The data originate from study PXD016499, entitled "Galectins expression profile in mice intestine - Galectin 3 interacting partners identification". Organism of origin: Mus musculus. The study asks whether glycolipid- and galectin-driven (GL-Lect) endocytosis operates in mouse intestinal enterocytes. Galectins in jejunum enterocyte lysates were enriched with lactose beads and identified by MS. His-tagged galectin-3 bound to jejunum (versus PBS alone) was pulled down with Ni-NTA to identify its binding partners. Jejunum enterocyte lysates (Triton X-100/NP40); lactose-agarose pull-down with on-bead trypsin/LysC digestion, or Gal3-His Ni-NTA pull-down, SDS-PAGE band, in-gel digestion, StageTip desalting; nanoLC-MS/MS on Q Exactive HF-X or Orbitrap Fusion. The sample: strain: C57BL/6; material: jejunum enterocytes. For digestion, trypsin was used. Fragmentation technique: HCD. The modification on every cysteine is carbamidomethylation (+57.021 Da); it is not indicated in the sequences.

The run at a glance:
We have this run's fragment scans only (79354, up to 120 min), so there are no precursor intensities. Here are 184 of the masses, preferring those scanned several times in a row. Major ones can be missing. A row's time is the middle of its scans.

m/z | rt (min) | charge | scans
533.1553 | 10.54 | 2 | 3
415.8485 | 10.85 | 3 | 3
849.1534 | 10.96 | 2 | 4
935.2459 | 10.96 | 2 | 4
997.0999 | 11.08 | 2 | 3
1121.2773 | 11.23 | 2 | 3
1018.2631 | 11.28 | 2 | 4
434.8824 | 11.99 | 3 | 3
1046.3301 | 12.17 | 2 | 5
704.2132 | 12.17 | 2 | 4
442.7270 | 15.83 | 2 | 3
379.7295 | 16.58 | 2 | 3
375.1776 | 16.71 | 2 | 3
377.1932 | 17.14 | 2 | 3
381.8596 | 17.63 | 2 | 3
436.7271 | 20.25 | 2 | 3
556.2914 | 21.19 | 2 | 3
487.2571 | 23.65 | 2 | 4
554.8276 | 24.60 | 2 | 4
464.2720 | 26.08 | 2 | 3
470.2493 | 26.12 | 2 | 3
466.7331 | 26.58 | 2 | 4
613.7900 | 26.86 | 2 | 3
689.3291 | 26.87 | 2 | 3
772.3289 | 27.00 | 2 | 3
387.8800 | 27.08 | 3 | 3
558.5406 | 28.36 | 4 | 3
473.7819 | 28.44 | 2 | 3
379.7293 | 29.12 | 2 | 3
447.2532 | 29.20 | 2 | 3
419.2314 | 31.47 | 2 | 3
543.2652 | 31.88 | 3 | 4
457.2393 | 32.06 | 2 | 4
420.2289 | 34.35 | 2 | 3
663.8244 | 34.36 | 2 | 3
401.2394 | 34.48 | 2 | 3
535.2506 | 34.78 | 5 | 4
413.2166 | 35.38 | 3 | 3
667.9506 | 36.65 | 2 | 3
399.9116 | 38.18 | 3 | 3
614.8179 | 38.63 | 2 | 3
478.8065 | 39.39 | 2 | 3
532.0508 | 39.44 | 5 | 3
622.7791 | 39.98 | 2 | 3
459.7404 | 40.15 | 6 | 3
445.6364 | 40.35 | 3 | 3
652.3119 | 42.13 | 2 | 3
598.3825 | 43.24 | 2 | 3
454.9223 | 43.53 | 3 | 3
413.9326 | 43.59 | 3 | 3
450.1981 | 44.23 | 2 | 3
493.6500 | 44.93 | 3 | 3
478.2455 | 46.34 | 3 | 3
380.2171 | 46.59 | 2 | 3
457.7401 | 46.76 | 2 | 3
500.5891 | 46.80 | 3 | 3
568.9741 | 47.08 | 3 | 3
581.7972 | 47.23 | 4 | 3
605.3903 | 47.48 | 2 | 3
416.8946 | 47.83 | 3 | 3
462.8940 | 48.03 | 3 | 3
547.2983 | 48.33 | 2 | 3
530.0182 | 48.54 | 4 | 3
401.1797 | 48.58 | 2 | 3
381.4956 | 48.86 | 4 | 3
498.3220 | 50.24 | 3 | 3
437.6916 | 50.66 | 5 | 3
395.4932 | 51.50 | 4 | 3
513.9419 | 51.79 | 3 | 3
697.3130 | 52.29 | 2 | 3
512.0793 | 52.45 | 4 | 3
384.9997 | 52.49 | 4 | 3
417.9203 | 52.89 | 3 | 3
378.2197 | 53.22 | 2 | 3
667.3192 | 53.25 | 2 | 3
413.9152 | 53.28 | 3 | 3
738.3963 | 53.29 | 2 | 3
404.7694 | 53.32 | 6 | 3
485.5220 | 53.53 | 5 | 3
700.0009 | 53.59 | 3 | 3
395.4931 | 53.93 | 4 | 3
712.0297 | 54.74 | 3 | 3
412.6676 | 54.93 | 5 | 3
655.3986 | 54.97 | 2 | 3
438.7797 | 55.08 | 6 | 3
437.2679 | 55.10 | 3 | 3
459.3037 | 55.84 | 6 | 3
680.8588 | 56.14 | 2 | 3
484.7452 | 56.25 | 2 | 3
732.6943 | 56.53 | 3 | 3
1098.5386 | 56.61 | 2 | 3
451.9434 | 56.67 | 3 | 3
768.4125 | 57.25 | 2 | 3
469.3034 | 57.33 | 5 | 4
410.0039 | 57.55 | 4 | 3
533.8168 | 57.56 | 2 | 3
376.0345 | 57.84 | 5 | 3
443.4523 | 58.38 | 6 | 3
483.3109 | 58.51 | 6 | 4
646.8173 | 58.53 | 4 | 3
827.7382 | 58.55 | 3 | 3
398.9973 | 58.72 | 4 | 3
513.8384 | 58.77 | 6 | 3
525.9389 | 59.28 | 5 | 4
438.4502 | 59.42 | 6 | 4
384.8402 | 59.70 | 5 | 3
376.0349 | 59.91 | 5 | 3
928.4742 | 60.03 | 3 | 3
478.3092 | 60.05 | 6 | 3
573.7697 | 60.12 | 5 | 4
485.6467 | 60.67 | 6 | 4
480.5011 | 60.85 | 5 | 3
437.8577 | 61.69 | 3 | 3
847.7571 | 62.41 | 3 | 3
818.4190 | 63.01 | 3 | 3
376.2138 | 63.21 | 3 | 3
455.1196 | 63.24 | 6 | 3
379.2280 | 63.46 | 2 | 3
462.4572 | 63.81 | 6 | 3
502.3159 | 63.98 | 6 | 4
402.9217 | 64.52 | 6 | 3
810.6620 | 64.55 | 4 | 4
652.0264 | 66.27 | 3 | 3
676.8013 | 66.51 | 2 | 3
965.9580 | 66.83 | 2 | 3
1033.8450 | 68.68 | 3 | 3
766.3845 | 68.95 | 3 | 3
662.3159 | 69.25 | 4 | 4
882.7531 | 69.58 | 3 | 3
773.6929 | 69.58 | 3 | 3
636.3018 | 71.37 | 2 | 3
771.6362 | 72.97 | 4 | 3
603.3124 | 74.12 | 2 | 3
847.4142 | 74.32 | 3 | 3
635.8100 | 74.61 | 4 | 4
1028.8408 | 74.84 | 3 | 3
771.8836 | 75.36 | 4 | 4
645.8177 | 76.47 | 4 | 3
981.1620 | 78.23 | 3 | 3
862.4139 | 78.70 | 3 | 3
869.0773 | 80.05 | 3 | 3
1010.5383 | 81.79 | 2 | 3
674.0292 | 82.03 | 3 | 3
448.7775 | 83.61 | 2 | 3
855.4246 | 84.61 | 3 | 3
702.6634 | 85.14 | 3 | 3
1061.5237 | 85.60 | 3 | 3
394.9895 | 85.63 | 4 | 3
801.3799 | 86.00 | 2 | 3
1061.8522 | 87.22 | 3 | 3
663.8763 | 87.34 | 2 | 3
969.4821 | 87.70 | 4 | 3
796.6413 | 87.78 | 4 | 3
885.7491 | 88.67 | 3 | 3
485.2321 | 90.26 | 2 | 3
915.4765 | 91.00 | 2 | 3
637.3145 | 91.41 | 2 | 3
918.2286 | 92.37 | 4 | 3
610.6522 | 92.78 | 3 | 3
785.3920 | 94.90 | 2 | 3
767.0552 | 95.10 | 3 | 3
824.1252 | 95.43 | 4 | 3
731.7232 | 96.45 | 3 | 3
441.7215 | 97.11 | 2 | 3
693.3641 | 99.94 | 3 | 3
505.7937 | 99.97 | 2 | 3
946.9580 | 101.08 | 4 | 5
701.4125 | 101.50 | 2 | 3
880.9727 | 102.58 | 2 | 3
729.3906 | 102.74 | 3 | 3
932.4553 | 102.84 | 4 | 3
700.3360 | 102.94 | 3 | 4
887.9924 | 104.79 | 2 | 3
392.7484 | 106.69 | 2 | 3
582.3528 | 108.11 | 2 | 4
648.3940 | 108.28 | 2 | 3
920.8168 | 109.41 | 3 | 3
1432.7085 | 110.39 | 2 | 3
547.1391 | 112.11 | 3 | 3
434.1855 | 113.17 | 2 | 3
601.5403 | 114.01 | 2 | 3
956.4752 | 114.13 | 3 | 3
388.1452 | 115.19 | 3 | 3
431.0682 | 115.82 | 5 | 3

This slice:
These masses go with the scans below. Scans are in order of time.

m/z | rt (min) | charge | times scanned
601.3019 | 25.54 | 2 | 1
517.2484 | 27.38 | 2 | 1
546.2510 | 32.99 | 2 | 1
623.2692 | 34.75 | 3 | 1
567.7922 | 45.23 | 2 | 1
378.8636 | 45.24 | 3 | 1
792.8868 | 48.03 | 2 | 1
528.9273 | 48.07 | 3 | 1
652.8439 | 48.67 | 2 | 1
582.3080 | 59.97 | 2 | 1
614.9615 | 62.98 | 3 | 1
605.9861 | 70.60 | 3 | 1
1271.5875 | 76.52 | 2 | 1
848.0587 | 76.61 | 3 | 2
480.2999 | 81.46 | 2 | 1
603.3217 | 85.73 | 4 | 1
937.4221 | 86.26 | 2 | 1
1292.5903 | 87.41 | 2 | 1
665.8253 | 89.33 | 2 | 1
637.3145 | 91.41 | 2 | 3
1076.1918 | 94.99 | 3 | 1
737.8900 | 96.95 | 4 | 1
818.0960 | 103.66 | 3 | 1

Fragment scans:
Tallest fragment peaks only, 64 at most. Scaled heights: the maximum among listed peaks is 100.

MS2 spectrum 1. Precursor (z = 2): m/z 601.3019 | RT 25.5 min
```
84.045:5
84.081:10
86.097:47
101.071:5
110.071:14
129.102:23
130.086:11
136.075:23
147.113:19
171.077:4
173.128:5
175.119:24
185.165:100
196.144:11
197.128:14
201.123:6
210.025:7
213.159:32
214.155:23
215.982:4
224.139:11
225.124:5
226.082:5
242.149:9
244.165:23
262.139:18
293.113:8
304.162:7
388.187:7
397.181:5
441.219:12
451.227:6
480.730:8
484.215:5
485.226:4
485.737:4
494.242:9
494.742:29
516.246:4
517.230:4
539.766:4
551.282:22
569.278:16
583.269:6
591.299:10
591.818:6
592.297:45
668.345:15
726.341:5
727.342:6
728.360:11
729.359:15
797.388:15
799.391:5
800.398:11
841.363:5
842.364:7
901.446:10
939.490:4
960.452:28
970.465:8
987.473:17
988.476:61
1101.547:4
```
Peptide call: QLYEVQHER
Probability correct: 99%
Other contenders: none
Explained peaks: 84.05 = imm(E-18), 86.10 = imm(L/I), 101.07 = a1, 110.07 = imm(H), 136.08 = imm(Y), 175.12 = y1, 214.16 = a2, 224.14 = b2-18, 225.12 = b2-17, 242.15 = b2, 304.16 = y2, 388.19 = b3-17, 441.22 = y3, 480.73 = y7^2, 516.25 = b4-18, 517.23 = b4-17, 569.28 = y4, 592.30 = p-18^2, 668.35 = y5, 797.39 = y6, 960.45 = y7

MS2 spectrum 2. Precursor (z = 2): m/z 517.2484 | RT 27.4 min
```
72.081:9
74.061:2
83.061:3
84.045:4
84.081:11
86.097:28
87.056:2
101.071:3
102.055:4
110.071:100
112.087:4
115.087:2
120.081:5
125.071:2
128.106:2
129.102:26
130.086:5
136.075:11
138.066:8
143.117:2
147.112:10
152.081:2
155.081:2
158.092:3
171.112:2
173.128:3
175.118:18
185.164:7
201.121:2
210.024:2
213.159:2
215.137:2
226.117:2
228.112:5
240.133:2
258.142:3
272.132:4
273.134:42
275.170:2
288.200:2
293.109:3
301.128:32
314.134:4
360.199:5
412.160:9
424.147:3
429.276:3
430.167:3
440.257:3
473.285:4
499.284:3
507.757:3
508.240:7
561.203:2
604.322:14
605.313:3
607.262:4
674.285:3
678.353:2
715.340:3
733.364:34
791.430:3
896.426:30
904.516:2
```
Peptide call: HYEMLANR
Probability correct: 99%
Other contenders: none
Explained peaks: 84.05 = imm(E-18), 86.10 = imm(L/I), 87.06 = imm(N), 102.06 = imm(E), 110.07 = imm(H), 112.09 = imm(R-17), 136.08 = imm(Y), 158.09 = y1-17, 175.12 = y1, 272.13 = y2-17, 273.13 = a2, 301.13 = b2, 360.20 = y3, 412.16 = b3-18, 430.17 = b3, 473.29 = y4, 508.24 = p-18^2, 561.20 = b4, 604.32 = y5, 674.29 = b5, 733.36 = y6, 896.43 = y7

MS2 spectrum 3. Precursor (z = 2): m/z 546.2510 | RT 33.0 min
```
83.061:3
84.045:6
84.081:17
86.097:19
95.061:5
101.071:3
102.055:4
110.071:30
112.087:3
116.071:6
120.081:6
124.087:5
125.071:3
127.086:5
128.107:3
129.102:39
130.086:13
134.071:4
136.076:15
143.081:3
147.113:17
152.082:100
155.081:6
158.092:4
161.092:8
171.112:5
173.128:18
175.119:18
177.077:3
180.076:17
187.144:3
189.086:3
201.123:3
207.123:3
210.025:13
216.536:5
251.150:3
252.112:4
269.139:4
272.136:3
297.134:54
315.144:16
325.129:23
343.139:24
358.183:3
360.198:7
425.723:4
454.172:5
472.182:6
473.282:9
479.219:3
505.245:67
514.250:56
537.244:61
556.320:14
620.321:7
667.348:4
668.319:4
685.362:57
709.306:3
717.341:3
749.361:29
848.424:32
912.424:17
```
Against scan 2, this peptide measures about 58.01 Da heavier. Recurring here: that scan's y1, y3 and y4.
Peptide call: [+42.0106]-HYEM[+15.9949]LANR
Probability correct: 90%
Other contenders: none
Explained peaks: 84.05 = imm(E-18), 86.10 = imm(L/I), 102.06 = imm(E), 110.07 = imm(H), 112.09 = imm(R-17), 136.08 = imm(Y), 152.08 = a1, 158.09 = y1-17, 175.12 = y1, 180.08 = b1, 272.14 = y2-17, 315.14 = a2, 325.13 = b2-18, 343.14 = b2, 360.20 = y3, 454.17 = b3-18, 472.18 = b3, 473.28 = y4, 514.25 = p-64^2, 537.24 = p-18^2, 556.32 = y5-64, 620.32 = y5, 685.36 = y6-64, 749.36 = y6, 848.42 = y7-64, 912.42 = y7

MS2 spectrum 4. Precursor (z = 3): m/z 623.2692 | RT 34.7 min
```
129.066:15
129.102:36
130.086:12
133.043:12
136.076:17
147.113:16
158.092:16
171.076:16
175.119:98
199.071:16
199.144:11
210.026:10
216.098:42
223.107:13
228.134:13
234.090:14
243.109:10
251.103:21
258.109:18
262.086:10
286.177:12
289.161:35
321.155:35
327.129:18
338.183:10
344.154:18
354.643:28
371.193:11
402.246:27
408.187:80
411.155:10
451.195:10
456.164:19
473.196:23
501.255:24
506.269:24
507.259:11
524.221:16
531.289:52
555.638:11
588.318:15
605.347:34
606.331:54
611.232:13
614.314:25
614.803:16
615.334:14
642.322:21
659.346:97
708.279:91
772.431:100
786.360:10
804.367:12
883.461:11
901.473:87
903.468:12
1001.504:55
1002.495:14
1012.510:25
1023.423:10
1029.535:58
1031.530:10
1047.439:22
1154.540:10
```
Peptide call: CTSDKPGVSDIPCCSGK
Probability correct: 90%
Other contenders: none
Explained peaks: 129.10 = y1-18, 130.09 = y1-17, 133.04 = a1, 147.11 = y1, 234.09 = a2, 262.09 = b2, 354.64 = y6^2, 451.20 = y4, 524.22 = b10^2, 611.23 = y5, 708.28 = y6, 1023.42 = y9, 1047.44 = b10

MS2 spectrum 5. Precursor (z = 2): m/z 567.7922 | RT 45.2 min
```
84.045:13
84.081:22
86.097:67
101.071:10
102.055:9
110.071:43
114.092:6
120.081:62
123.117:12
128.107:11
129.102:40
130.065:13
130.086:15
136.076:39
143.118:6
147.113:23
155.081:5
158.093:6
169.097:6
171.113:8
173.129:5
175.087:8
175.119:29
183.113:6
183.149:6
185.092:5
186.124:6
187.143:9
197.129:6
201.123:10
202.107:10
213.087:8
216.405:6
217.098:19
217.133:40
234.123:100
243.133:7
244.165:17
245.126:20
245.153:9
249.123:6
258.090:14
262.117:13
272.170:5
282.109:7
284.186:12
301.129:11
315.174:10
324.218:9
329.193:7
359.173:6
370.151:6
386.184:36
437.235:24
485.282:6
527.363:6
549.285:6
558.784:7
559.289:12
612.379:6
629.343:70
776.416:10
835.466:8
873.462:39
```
Peptide call: NFPFPCKPK
Probability correct: 99%
Other contenders: none
Explained peaks: 84.08 = imm(K-17), 120.08 = imm(F), 129.10 = y1-18, 130.09 = y1-17, 147.11 = y1, 234.12 = a2, 244.17 = y2, 262.12 = b2, 315.17 = y5^2, 359.17 = b3, 386.18 = internal-PCK, 437.24 = y7^2, 558.78 = p-18^2, 629.34 = y5, 776.42 = y6, 873.46 = y7

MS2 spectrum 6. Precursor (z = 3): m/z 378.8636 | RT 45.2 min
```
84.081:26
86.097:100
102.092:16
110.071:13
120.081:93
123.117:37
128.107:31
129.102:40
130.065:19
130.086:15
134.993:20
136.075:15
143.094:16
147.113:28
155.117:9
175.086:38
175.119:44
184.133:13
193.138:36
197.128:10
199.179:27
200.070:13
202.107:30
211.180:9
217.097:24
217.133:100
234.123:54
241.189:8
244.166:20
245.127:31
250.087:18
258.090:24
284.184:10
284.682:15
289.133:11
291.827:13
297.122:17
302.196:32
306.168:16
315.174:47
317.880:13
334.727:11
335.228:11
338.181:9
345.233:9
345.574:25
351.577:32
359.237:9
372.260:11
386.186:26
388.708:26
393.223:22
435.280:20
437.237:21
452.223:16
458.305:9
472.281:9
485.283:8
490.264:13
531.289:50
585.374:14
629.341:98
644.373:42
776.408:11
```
The same neutral mass as scan 5, at another charge and at about the same time. The peaks in common include that scan's y1, y2, y5, y5^2, y6 and y7^2.
Peptide call: NFPFPCKPK
Probability correct: 99%
Other contenders: none
Explained peaks: 84.08 = imm(K-17), 120.08 = imm(F), 129.10 = y1-18, 130.09 = y1-17, 147.11 = y1, 234.12 = a2, 244.17 = y2, 291.83 = y7^3, 315.17 = y5^2, 372.26 = y3, 386.19 = internal-PCK, 388.71 = y6^2, 437.24 = y7^2, 629.34 = y5, 776.41 = y6

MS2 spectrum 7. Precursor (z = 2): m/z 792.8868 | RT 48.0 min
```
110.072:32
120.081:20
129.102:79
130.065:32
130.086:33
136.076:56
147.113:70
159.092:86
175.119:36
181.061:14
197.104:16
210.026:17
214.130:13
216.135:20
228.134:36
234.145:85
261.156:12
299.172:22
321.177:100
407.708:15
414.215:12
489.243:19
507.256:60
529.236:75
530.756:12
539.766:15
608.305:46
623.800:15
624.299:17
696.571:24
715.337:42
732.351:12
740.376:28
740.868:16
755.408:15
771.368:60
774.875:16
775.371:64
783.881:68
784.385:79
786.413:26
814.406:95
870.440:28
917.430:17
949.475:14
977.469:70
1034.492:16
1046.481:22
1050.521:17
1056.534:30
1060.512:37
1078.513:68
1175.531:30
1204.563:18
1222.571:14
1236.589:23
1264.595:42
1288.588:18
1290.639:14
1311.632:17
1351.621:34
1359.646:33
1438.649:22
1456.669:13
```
Peptide call: GRAEDSVVYTWSSK
Probability correct: 99%
Other contenders: none
Explained peaks: 129.10 = y1-18, 130.09 = y1-17, 136.08 = imm(Y), 147.11 = y1, 159.09 = imm(W), 197.10 = b2-17, 214.13 = b2, 216.14 = y2-18, 234.15 = y2, 321.18 = y3, 407.71 = b8^2, 489.24 = b9^2, 507.26 = y4, 529.24 = b5, 530.76 = b10-18^2, 539.77 = b10^2, 608.31 = y5, 623.80 = b11-18^2, 624.30 = b11-18^2 M+1, 715.34 = b7, 771.37 = y6, 783.88 = p-18^2, 784.39 = p-18^2 M+1, 786.41 = a8, 814.41 = b8, 870.44 = y7, 949.48 = a9, 977.47 = b9, 1050.52 = a10, 1056.53 = y9, 1060.51 = b10-18, 1078.51 = b10, 1264.60 = b11, 1351.62 = b12, 1438.65 = b13

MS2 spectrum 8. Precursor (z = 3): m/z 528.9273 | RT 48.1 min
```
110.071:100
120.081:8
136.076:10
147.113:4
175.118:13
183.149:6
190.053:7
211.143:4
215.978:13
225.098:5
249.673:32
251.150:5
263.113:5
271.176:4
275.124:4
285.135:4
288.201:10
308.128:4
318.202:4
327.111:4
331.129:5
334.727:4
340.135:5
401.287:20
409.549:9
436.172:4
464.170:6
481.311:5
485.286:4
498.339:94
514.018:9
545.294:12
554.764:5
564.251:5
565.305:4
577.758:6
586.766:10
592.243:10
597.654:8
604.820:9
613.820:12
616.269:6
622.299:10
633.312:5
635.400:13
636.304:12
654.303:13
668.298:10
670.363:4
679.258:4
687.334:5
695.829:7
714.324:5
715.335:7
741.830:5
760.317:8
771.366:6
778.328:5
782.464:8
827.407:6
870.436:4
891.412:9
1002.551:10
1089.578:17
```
The same neutral mass as scan 7, at another charge and at about the same time. Recurring here: scan 7's b7, y1, y6 and y7.
Peptide call: GRAEDSVVYTWSSK
Probability correct: 90%
Other contenders: none
Explained peaks: 136.08 = imm(Y), 147.11 = y1, 616.27 = b6, 715.34 = b7, 771.37 = y6, 870.44 = y7

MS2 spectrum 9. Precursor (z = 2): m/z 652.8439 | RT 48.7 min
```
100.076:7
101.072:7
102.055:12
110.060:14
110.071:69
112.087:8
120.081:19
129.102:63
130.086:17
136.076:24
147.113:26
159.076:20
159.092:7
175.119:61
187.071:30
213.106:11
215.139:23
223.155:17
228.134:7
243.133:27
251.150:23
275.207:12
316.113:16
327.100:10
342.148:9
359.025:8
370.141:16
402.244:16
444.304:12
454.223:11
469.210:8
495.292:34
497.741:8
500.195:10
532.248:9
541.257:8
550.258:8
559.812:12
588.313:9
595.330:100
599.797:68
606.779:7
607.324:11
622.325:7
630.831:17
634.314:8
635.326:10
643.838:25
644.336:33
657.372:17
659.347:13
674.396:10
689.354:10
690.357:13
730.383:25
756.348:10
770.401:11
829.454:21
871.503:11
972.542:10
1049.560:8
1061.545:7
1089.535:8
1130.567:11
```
Peptide call: DAETTLTELRR
Probability correct: 99%
Other contenders: none
Explained peaks: 102.06 = imm(E), 112.09 = imm(R-17), 159.08 = a2, 175.12 = y1, 187.07 = b2, 316.11 = b3, 444.30 = y3, 495.29 = y8^2, 500.20 = b5-18, 559.81 = y9^2, 595.33 = y10^2, 643.84 = p-18^2, 644.34 = p-17^2, 657.37 = y5-17, 674.40 = y5, 871.50 = y7-17, 972.54 = y8-17, 1130.57 = b10

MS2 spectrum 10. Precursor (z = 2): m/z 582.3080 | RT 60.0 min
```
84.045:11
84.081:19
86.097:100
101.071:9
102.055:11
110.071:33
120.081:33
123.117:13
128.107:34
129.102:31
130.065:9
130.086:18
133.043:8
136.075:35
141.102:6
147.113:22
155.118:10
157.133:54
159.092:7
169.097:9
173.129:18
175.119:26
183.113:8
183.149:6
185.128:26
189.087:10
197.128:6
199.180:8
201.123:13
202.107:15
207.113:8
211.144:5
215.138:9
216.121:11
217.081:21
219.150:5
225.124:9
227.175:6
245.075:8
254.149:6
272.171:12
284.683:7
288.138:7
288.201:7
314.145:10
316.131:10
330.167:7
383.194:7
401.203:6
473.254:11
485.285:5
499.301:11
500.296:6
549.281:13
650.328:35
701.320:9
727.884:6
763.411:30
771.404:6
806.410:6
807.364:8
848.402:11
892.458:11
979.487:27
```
Peptide call: ALSELTTCLR
Probability correct: 99%
Other contenders: none
Explained peaks: 84.05 = imm(E-18), 86.10 = imm(L/I), 102.06 = imm(E), 133.04 = imm(C(cam)), 157.13 = a2, 175.12 = y1, 185.13 = b2, 254.15 = b3-18, 288.20 = y2, 330.17 = internal-LSE, 383.19 = b4-18, 401.20 = b4, 549.28 = y4, 650.33 = y5, 763.41 = y6, 892.46 = y7, 979.49 = y8

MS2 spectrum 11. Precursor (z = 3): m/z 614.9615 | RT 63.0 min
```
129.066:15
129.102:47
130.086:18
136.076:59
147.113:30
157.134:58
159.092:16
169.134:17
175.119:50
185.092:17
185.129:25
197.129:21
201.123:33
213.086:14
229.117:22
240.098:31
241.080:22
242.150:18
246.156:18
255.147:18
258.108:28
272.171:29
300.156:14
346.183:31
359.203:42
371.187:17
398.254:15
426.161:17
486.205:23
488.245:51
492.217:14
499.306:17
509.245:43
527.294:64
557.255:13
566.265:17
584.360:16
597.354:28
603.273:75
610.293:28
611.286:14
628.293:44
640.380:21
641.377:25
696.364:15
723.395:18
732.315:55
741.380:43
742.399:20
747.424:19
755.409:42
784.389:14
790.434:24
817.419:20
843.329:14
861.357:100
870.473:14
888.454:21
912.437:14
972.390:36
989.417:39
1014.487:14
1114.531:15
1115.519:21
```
Peptide call: AIEQADLLQEEDESPR
Probability correct: 99%
Other contenders: none
Explained peaks: 157.13 = a2, 175.12 = y1, 185.13 = b2, 255.15 = y2-17, 272.17 = y2, 300.16 = internal-ADL, 359.20 = y3, 486.21 = y8-18^2, 488.25 = y4, 603.27 = y5, 628.29 = b6, 732.32 = y6, 741.38 = b7, 861.36 = y7, 972.39 = y8-17, 989.42 = y8
Looks chimeric with: RIQEITEQLDITTSEYEKEK, charge 4, m/z 614.06; its peaks: 147.11 = y1, 527.29 = b4, 640.38 = b5, 870.47 = b7, 1114.53 = y9

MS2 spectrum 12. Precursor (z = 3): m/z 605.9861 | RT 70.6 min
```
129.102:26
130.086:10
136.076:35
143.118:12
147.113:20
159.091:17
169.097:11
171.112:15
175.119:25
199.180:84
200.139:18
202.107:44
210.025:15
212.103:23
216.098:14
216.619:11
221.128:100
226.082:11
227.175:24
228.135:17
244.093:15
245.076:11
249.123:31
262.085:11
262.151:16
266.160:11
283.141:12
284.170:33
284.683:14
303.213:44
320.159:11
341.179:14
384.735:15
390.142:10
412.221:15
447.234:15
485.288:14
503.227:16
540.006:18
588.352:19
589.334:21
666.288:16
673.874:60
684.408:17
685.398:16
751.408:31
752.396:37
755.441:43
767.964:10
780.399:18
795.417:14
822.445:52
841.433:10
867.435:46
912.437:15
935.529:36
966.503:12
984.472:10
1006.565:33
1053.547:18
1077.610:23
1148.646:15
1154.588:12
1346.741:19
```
Peptide call: TCQLYPNAIASTLVHK
Probability correct: 90%
Other contenders: none
Explained peaks: 129.10 = y1-18, 130.09 = y1-17, 136.08 = imm(Y), 147.11 = y1, 262.09 = b2, 266.16 = y2-18, 284.17 = y2, 390.14 = b3, 503.23 = b4, 666.29 = b5, 684.41 = y6, 755.44 = y7
Looks chimeric with: TFAVDETSVSGYIYHK, charge 3, m/z 606.30; its peaks: 249.12 = b2, 320.16 = b3, 447.23 = y3, 780.40 = y6, 867.44 = y7, 966.50 = y8, 1154.59 = y10

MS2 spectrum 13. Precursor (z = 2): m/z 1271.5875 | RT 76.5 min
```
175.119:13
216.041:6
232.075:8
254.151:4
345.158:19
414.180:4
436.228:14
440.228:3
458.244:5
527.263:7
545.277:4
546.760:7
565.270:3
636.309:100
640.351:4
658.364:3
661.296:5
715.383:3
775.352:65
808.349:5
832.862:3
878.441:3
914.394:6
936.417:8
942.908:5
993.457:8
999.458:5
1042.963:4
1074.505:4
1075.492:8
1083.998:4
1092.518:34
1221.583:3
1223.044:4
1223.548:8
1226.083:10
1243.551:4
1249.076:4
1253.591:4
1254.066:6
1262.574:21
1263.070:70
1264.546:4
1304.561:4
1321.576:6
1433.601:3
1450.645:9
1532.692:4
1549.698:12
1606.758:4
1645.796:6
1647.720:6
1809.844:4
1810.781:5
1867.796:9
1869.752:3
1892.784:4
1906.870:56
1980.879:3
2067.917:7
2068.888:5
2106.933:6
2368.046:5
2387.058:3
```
Peptide call: ACLISLGYDVENDRQGDAEFNR
Probability correct: 99%
Other contenders: none
Explained peaks: 175.12 = y1, 232.08 = b2, 345.16 = b3, 436.23 = y3, 440.23 = b4-18, 458.24 = b4, 527.26 = b5-18, 545.28 = b5, 565.27 = y4, 636.31 = y5, 640.35 = b6-18, 658.36 = b6, 661.30 = y11^2, 715.38 = b7, 775.35 = y13^2, 808.35 = y7, 832.86 = y14^2, 878.44 = b8, 914.39 = y15^2, 936.42 = y8, 942.91 = y16^2, 993.46 = b9, 999.46 = y17^2, 1042.96 = y18^2, 1074.51 = y9-18, 1075.49 = y9-17, 1092.52 = b10, 1221.58 = b11, 1262.57 = p-18^2, 1263.07 = p-17^2, 1304.56 = y11-17, 1321.58 = y11, 1433.60 = b13-17, 1450.65 = b13, 1532.69 = y13-17, 1549.70 = y13, 1606.76 = b14, 1647.72 = y14-17, 1810.78 = y15-17, 1867.80 = y16-17, 1906.87 = b17, 1980.88 = y17-17, 2067.92 = y18-17, 2106.93 = b19, 2368.05 = b21

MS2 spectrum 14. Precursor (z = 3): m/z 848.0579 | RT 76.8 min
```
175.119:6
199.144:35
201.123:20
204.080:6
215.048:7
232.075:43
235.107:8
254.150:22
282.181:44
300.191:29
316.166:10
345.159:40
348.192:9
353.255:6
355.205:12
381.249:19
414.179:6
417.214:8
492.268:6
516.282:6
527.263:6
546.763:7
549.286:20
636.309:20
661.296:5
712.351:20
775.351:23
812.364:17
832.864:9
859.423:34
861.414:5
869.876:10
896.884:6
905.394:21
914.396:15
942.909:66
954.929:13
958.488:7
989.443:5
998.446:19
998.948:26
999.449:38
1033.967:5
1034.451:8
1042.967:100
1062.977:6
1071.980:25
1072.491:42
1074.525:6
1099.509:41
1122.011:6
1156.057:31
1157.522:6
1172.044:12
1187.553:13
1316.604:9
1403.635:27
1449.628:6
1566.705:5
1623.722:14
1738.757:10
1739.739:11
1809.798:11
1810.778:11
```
The same neutral mass as scan 13, at another charge and at about the same time. The peaks in common include that scan's y5, y11^2, y13^2, y14^2, y15^2, y16^2, y17^2 and y18^2.
Peptide call: ACLISLGYDVENDRQGDAEFNR
Probability correct: 99%
Other contenders: none
Explained peaks: 175.12 = y1, 201.12 = internal-IS, 204.08 = a2, 232.08 = b2, 345.16 = b3, 527.26 = b5-18, 546.76 = y9^2, 636.31 = y5, 661.30 = y11^2, 775.35 = y13^2, 832.86 = y14^2, 905.39 = y15-18^2, 914.40 = y15^2, 942.91 = y16^2, 989.44 = b18^2, 999.45 = y17^2, 1033.97 = y18-18^2, 1034.45 = y18-17^2, 1042.97 = y18^2, 1074.53 = b10-18, 1099.51 = y19^2, 1156.06 = y20^2

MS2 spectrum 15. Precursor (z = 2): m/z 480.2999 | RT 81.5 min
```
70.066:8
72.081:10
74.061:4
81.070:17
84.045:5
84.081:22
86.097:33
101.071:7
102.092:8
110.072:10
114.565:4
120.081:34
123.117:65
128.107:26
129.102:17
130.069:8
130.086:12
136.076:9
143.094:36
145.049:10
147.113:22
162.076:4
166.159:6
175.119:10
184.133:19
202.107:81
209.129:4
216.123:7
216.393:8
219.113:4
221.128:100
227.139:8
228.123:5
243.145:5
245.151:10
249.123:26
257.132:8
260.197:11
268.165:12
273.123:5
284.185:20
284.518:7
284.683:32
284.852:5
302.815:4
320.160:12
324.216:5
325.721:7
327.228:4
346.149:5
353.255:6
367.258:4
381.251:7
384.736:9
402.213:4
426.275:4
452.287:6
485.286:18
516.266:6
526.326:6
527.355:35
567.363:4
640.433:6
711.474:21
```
Peptide call: TFALPGIIK
Probability correct: 99%
Other contenders: none
Explained peaks: 70.07 = imm(P), 74.06 = a1, 84.08 = imm(K-17), 86.10 = imm(L/I), 120.08 = imm(F), 129.10 = y1-18, 130.09 = y1-17, 147.11 = y1, 221.13 = a2, 249.12 = b2, 260.20 = y2, 268.17 = internal-LPG, 320.16 = b3, 381.25 = internal-LPGI, 527.36 = y5, 640.43 = y6, 711.47 = y7

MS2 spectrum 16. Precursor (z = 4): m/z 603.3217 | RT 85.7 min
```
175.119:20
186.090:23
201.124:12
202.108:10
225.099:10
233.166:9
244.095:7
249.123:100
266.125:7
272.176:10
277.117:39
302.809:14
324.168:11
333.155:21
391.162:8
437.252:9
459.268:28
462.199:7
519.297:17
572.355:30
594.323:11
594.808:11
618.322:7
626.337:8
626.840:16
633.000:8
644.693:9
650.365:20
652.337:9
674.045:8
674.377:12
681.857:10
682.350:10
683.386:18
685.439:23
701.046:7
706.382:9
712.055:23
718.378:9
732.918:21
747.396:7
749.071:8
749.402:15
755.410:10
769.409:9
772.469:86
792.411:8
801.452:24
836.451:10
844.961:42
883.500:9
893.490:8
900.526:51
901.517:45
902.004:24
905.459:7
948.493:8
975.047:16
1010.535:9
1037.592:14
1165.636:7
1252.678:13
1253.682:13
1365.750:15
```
Peptide call: FENAFLSHVISQHQSLLGNIR
Probability correct: 99%
Other contenders: none
Explained peaks: 175.12 = y1, 186.09 = internal-NA, 201.12 = internal-LS, 225.10 = internal-SH, 244.10 = internal-EN, 249.12 = a2, 266.13 = internal-QH, 277.12 = b2, 324.17 = internal-SHV, 333.16 = internal-NAF, 391.16 = b3, 437.25 = internal-LSHV, 459.27 = y4, 462.20 = b4, 519.30 = y9^2, 572.36 = y5, 618.32 = y11-17^2, 626.84 = y11^2, 650.37 = y17^3, 674.05 = y18^3, 674.38 = y12-18^2, 683.39 = y12^2, 685.44 = y6, 712.06 = y19^3, 732.92 = y13^2, 772.47 = y7, 801.45 = y14^2, 836.45 = y15-17^2, 844.96 = y15^2, 883.50 = y8-17, 900.53 = y8, 901.52 = y16^2, 975.05 = y17^2, 1037.59 = y9, 1165.64 = y10, 1252.68 = y11, 1253.68 = y11 M+1, 1365.75 = y12

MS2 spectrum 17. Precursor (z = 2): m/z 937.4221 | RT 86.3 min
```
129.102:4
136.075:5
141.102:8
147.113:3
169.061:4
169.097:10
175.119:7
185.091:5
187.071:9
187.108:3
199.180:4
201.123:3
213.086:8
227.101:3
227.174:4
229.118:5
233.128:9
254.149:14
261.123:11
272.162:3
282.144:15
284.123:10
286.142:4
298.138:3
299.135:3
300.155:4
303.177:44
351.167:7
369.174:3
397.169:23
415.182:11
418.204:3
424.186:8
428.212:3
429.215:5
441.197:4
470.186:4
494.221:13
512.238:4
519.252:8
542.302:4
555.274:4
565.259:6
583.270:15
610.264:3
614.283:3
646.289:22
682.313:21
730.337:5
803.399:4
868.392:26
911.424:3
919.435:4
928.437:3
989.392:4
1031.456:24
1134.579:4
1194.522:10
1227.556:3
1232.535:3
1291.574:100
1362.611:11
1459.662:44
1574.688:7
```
Peptide call: EGIDPAPYYWYTDQR
Probability correct: 99%
Other contenders: none
Explained peaks: 136.08 = imm(Y), 141.10 = internal-PA-28, 169.06 = b2-18, 169.10 = internal-PA, 175.12 = y1, 185.09 = internal-DP-28, 187.07 = b2, 201.12 = internal-ID-28, 213.09 = internal-DP, 229.12 = internal-ID, 233.13 = internal-PY-28, 261.12 = internal-PY, 272.16 = a3, 282.14 = b3-18, 284.12 = internal-DPA, 300.16 = b3, 303.18 = y2, 397.17 = b4-18, 415.18 = b4, 418.20 = y3, 424.19 = internal-PYY, 429.22 = internal-PAPY, 494.22 = b5-18, 512.24 = b5, 519.25 = y4, 555.27 = a6, 565.26 = b6-18, 583.27 = b6, 610.26 = internal-PYYW, 646.29 = y9^2, 682.31 = y5, 730.34 = y11^2, 868.39 = y6, 1031.46 = y7, 1194.52 = y8, 1291.57 = y9, 1362.61 = y10, 1459.66 = y11, 1574.69 = y12

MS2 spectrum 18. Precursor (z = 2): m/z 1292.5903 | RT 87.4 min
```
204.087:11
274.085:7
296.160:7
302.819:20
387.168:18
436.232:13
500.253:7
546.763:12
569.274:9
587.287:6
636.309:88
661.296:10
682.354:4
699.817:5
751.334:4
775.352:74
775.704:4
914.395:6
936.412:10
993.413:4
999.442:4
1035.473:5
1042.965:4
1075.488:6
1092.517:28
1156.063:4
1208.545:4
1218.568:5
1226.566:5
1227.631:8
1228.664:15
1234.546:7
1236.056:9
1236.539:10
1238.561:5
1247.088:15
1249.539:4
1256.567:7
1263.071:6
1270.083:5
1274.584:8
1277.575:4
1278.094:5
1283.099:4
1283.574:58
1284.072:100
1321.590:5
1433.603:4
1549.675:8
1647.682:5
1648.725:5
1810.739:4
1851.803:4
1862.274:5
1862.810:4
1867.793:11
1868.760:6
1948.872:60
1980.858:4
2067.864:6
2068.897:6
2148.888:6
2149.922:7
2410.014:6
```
Compared with scan 13, this peptide measures about 42.01 Da heavier. The peaks in common include that scan's y8, y11, y11^2, y13, y13^2, y15^2, y17^2 and y18^2. Moved by the same mass: scan 13's b2 to 274.09, b3 to 387.17, b4 to 500.25, b5 to 587.29, b9 to 1035.47.
Peptide call: [+42.0106]-ACLISLGYDVENDRQGDAEFNR
Probability correct: 85%
Other contenders: none
Explained peaks: 274.09 = b2, 387.17 = b3, 436.23 = y3, 500.25 = b4, 569.27 = b5-18, 587.29 = b5, 636.31 = y5, 661.30 = y11^2, 682.35 = b6-18, 751.33 = y6, 775.35 = y13^2, 914.40 = y15^2, 936.41 = y8, 999.44 = y17^2, 1035.47 = b9, 1042.97 = y18^2, 1075.49 = y9-17, 1092.52 = y9, 1156.06 = y20^2, 1236.06 = y21^2, 1283.57 = p-18^2, 1284.07 = p-17^2, 1321.59 = y11, 1433.60 = y12-17, 1549.68 = y13, 1647.68 = y14-17, 1810.74 = y15-17, 1867.79 = y16-17, 1948.87 = b17, 1980.86 = y17-17, 2067.86 = y18-17, 2410.01 = b21

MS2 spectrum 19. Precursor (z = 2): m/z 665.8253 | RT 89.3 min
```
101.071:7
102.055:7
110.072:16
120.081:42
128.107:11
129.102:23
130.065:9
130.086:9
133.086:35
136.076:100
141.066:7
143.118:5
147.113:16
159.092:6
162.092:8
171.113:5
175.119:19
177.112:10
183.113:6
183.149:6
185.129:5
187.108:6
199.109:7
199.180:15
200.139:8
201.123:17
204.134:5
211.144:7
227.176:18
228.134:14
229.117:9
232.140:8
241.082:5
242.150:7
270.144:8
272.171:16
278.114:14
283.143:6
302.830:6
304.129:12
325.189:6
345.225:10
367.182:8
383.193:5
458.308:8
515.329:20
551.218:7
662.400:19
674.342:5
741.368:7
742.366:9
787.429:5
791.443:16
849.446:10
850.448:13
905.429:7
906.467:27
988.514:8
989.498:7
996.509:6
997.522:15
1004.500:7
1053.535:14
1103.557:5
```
Peptide call: no reliable match

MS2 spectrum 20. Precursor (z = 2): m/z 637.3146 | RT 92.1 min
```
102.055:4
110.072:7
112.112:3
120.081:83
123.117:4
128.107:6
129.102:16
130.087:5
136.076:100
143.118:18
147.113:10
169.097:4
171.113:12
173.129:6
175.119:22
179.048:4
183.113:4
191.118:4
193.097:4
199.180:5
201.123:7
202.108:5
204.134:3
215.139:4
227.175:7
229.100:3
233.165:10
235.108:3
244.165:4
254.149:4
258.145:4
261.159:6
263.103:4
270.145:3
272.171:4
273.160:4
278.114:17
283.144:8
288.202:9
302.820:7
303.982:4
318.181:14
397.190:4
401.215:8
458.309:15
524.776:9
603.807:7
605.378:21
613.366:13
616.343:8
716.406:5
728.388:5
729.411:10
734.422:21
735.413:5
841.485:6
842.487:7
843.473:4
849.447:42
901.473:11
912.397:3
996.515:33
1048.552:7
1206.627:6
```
Peptide call: GGYFDEFGIIR
Probability correct: 99%
Other contenders: none
Explained peaks: 102.06 = imm(E), 120.08 = imm(F), 136.08 = imm(Y), 175.12 = y1, 199.18 = internal-II-28, 227.18 = internal-II, 235.11 = internal-FD-28, 263.10 = internal-FD, 278.11 = b3, 288.20 = y2, 318.18 = internal-FGI, 458.31 = y4, 605.38 = y5, 716.41 = y6-18, 734.42 = y6, 849.45 = y7, 996.52 = y8
Looks chimeric with: VASILHDDCAFLSAFGDLSKPER, charge 4, m/z 637.82; its peaks: 171.11 = b2, 258.15 = b3, 401.22 = y3, 616.34 = y5, 901.47 = y8

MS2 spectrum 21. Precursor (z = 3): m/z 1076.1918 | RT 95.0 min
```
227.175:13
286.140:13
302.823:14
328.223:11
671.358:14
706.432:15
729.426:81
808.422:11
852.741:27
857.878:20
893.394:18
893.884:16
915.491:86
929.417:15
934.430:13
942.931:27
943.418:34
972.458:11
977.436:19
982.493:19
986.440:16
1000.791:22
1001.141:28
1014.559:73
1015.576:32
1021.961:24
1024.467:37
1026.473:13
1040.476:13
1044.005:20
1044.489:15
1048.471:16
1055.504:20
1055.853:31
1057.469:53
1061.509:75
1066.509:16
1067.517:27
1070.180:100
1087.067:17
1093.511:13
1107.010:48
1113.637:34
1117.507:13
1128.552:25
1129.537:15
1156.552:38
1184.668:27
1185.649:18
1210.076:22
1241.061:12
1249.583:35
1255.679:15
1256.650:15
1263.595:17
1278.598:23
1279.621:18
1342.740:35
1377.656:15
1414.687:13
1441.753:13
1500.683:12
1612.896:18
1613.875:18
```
Peptide call: ILTVEDHYYEGGIGEAVSAAVVGEPGVTVTR + a calcium ion in place of two protons (+37.947 Da) (site open)
Probability correct: 90%
Other contenders: none
Explained peaks: 227.18 = b2, 286.14 = internal-VGE, 328.22 = b3, 671.36 = b6, 729.43 = y7, 808.42 = b7, 857.88 = b15^2, 893.39 = b16^2, 915.49 = y9, 942.93 = b17^2, 977.44 = b18-18^2, 982.49 = y21^2, 986.44 = b18^2, 1014.56 = y10, 1021.96 = b19^2, 1048.47 = b20-18^2, 1057.47 = b20^2, 1070.18 = p-18^3, 1107.01 = b21^2, 1113.64 = y11, 1128.55 = y23^2, 1156.55 = b22^2, 1184.67 = y12, 1210.08 = y24^2, 1249.58 = b24^2, 1255.68 = y13, 1263.60 = b10, 1278.60 = y25^2, 1342.74 = y14, 1377.66 = b12, 1500.68 = y29^2

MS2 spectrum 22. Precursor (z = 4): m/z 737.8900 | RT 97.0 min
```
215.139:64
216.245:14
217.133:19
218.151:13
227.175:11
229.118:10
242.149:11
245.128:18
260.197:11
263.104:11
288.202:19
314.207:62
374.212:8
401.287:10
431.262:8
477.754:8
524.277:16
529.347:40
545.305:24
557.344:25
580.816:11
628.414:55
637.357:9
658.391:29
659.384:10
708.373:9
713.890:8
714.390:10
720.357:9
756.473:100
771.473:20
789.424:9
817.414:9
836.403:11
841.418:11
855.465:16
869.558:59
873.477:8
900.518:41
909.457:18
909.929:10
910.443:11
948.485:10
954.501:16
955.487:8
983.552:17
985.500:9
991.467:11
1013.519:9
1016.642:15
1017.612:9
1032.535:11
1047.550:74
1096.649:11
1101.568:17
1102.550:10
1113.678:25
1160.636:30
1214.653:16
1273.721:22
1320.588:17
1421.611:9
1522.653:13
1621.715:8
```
Peptide call: TLVTTGYSTEHSISGVSDPFLQVQILR
Probability correct: 90%
Other contenders: none
Explained peaks: 215.14 = b2, 288.20 = y2, 314.21 = b3, 401.29 = y3, 529.35 = y4, 557.34 = y9^2, 628.41 = y5, 756.47 = y6, 817.41 = b16^2, 869.56 = y7, 1096.65 = y9-17, 1113.68 = y9

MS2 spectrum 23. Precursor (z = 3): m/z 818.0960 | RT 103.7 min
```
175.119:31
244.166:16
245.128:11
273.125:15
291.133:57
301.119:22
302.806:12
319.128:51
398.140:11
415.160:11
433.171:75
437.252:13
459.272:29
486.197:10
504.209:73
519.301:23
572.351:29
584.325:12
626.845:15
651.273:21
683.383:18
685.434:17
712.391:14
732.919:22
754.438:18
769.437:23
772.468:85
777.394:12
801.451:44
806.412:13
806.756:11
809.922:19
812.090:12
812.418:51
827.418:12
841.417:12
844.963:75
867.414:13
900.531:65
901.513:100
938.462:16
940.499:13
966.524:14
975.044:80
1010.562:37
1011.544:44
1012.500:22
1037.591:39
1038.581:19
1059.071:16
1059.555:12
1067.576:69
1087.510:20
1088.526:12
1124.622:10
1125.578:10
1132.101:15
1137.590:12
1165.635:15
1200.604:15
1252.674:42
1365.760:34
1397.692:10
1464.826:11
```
Peptide call: [+42.0106]-FENAFLSHVISQHQSLLGNIR
Probability correct: 45%
Other contenders: none
Explained peaks: 175.12 = y1, 291.13 = a2, 301.12 = b2-18, 319.13 = b2, 415.16 = b3-18, 433.17 = b3, 437.25 = internal-LSHV, 459.27 = y4, 486.20 = b4-18, 504.21 = b4, 519.30 = y9^2, 572.35 = y5, 626.85 = y11^2, 651.27 = b5, 683.38 = y12^2, 685.43 = y6, 732.92 = y13^2, 772.47 = y7, 801.45 = y14^2, 812.09 = p-18^3, 812.42 = p-17^3, 844.96 = y15^2, 900.53 = y8, 901.51 = y16^2, 966.52 = y17-17^2, 975.04 = y17^2, 1010.56 = y18^2, 1037.59 = y9, 1059.07 = y19-17^2, 1067.58 = y19^2, 1087.51 = b9, 1132.10 = y20^2, 1165.64 = y10, 1200.60 = b10, 1252.67 = y11, 1365.76 = y12, 1397.69 = b12-18, 1464.83 = y13

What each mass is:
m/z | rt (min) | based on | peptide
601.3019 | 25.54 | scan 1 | QLYEVQHER
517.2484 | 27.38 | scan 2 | HYEMLANR
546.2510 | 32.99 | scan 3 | [+42.0106]-HYEM[+15.9949]LANR
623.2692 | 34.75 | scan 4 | CTSDKPGVSDIPCCSGK
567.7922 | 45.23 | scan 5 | NFPFPCKPK
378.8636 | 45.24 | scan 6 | NFPFPCKPK
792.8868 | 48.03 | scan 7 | GRAEDSVVYTWSSK
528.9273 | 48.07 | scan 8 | GRAEDSVVYTWSSK
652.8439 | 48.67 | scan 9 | DAETTLTELRR
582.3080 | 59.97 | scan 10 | ALSELTTCLR
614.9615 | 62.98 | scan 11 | AIEQADLLQEEDESPR
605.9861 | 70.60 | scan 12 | TCQLYPNAIASTLVHK
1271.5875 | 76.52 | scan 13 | ACLISLGYDVENDRQGDAEFNR
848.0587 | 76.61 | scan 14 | ACLISLGYDVENDRQGDAEFNR
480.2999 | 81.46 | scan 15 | TFALPGIIK
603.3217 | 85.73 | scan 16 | FENAFLSHVISQHQSLLGNIR
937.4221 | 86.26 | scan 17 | EGIDPAPYYWYTDQR
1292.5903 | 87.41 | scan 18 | [+42.0106]-ACLISLGYDVENDRQGDAEFNR
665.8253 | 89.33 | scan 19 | unknown
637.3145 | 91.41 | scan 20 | GGYFDEFGIIR
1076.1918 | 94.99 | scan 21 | ILTVEDHYYEGGIGEAVSAAVVGEPGVTVTR, carrying a calcium ion in place of two protons (+37.947 Da) at an undetermined site
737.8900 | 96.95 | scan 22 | TLVTTGYSTEHSISGVSDPFLQVQILR
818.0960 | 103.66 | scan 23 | [+42.0106]-FENAFLSHVISQHQSLLGNIR (only a guess)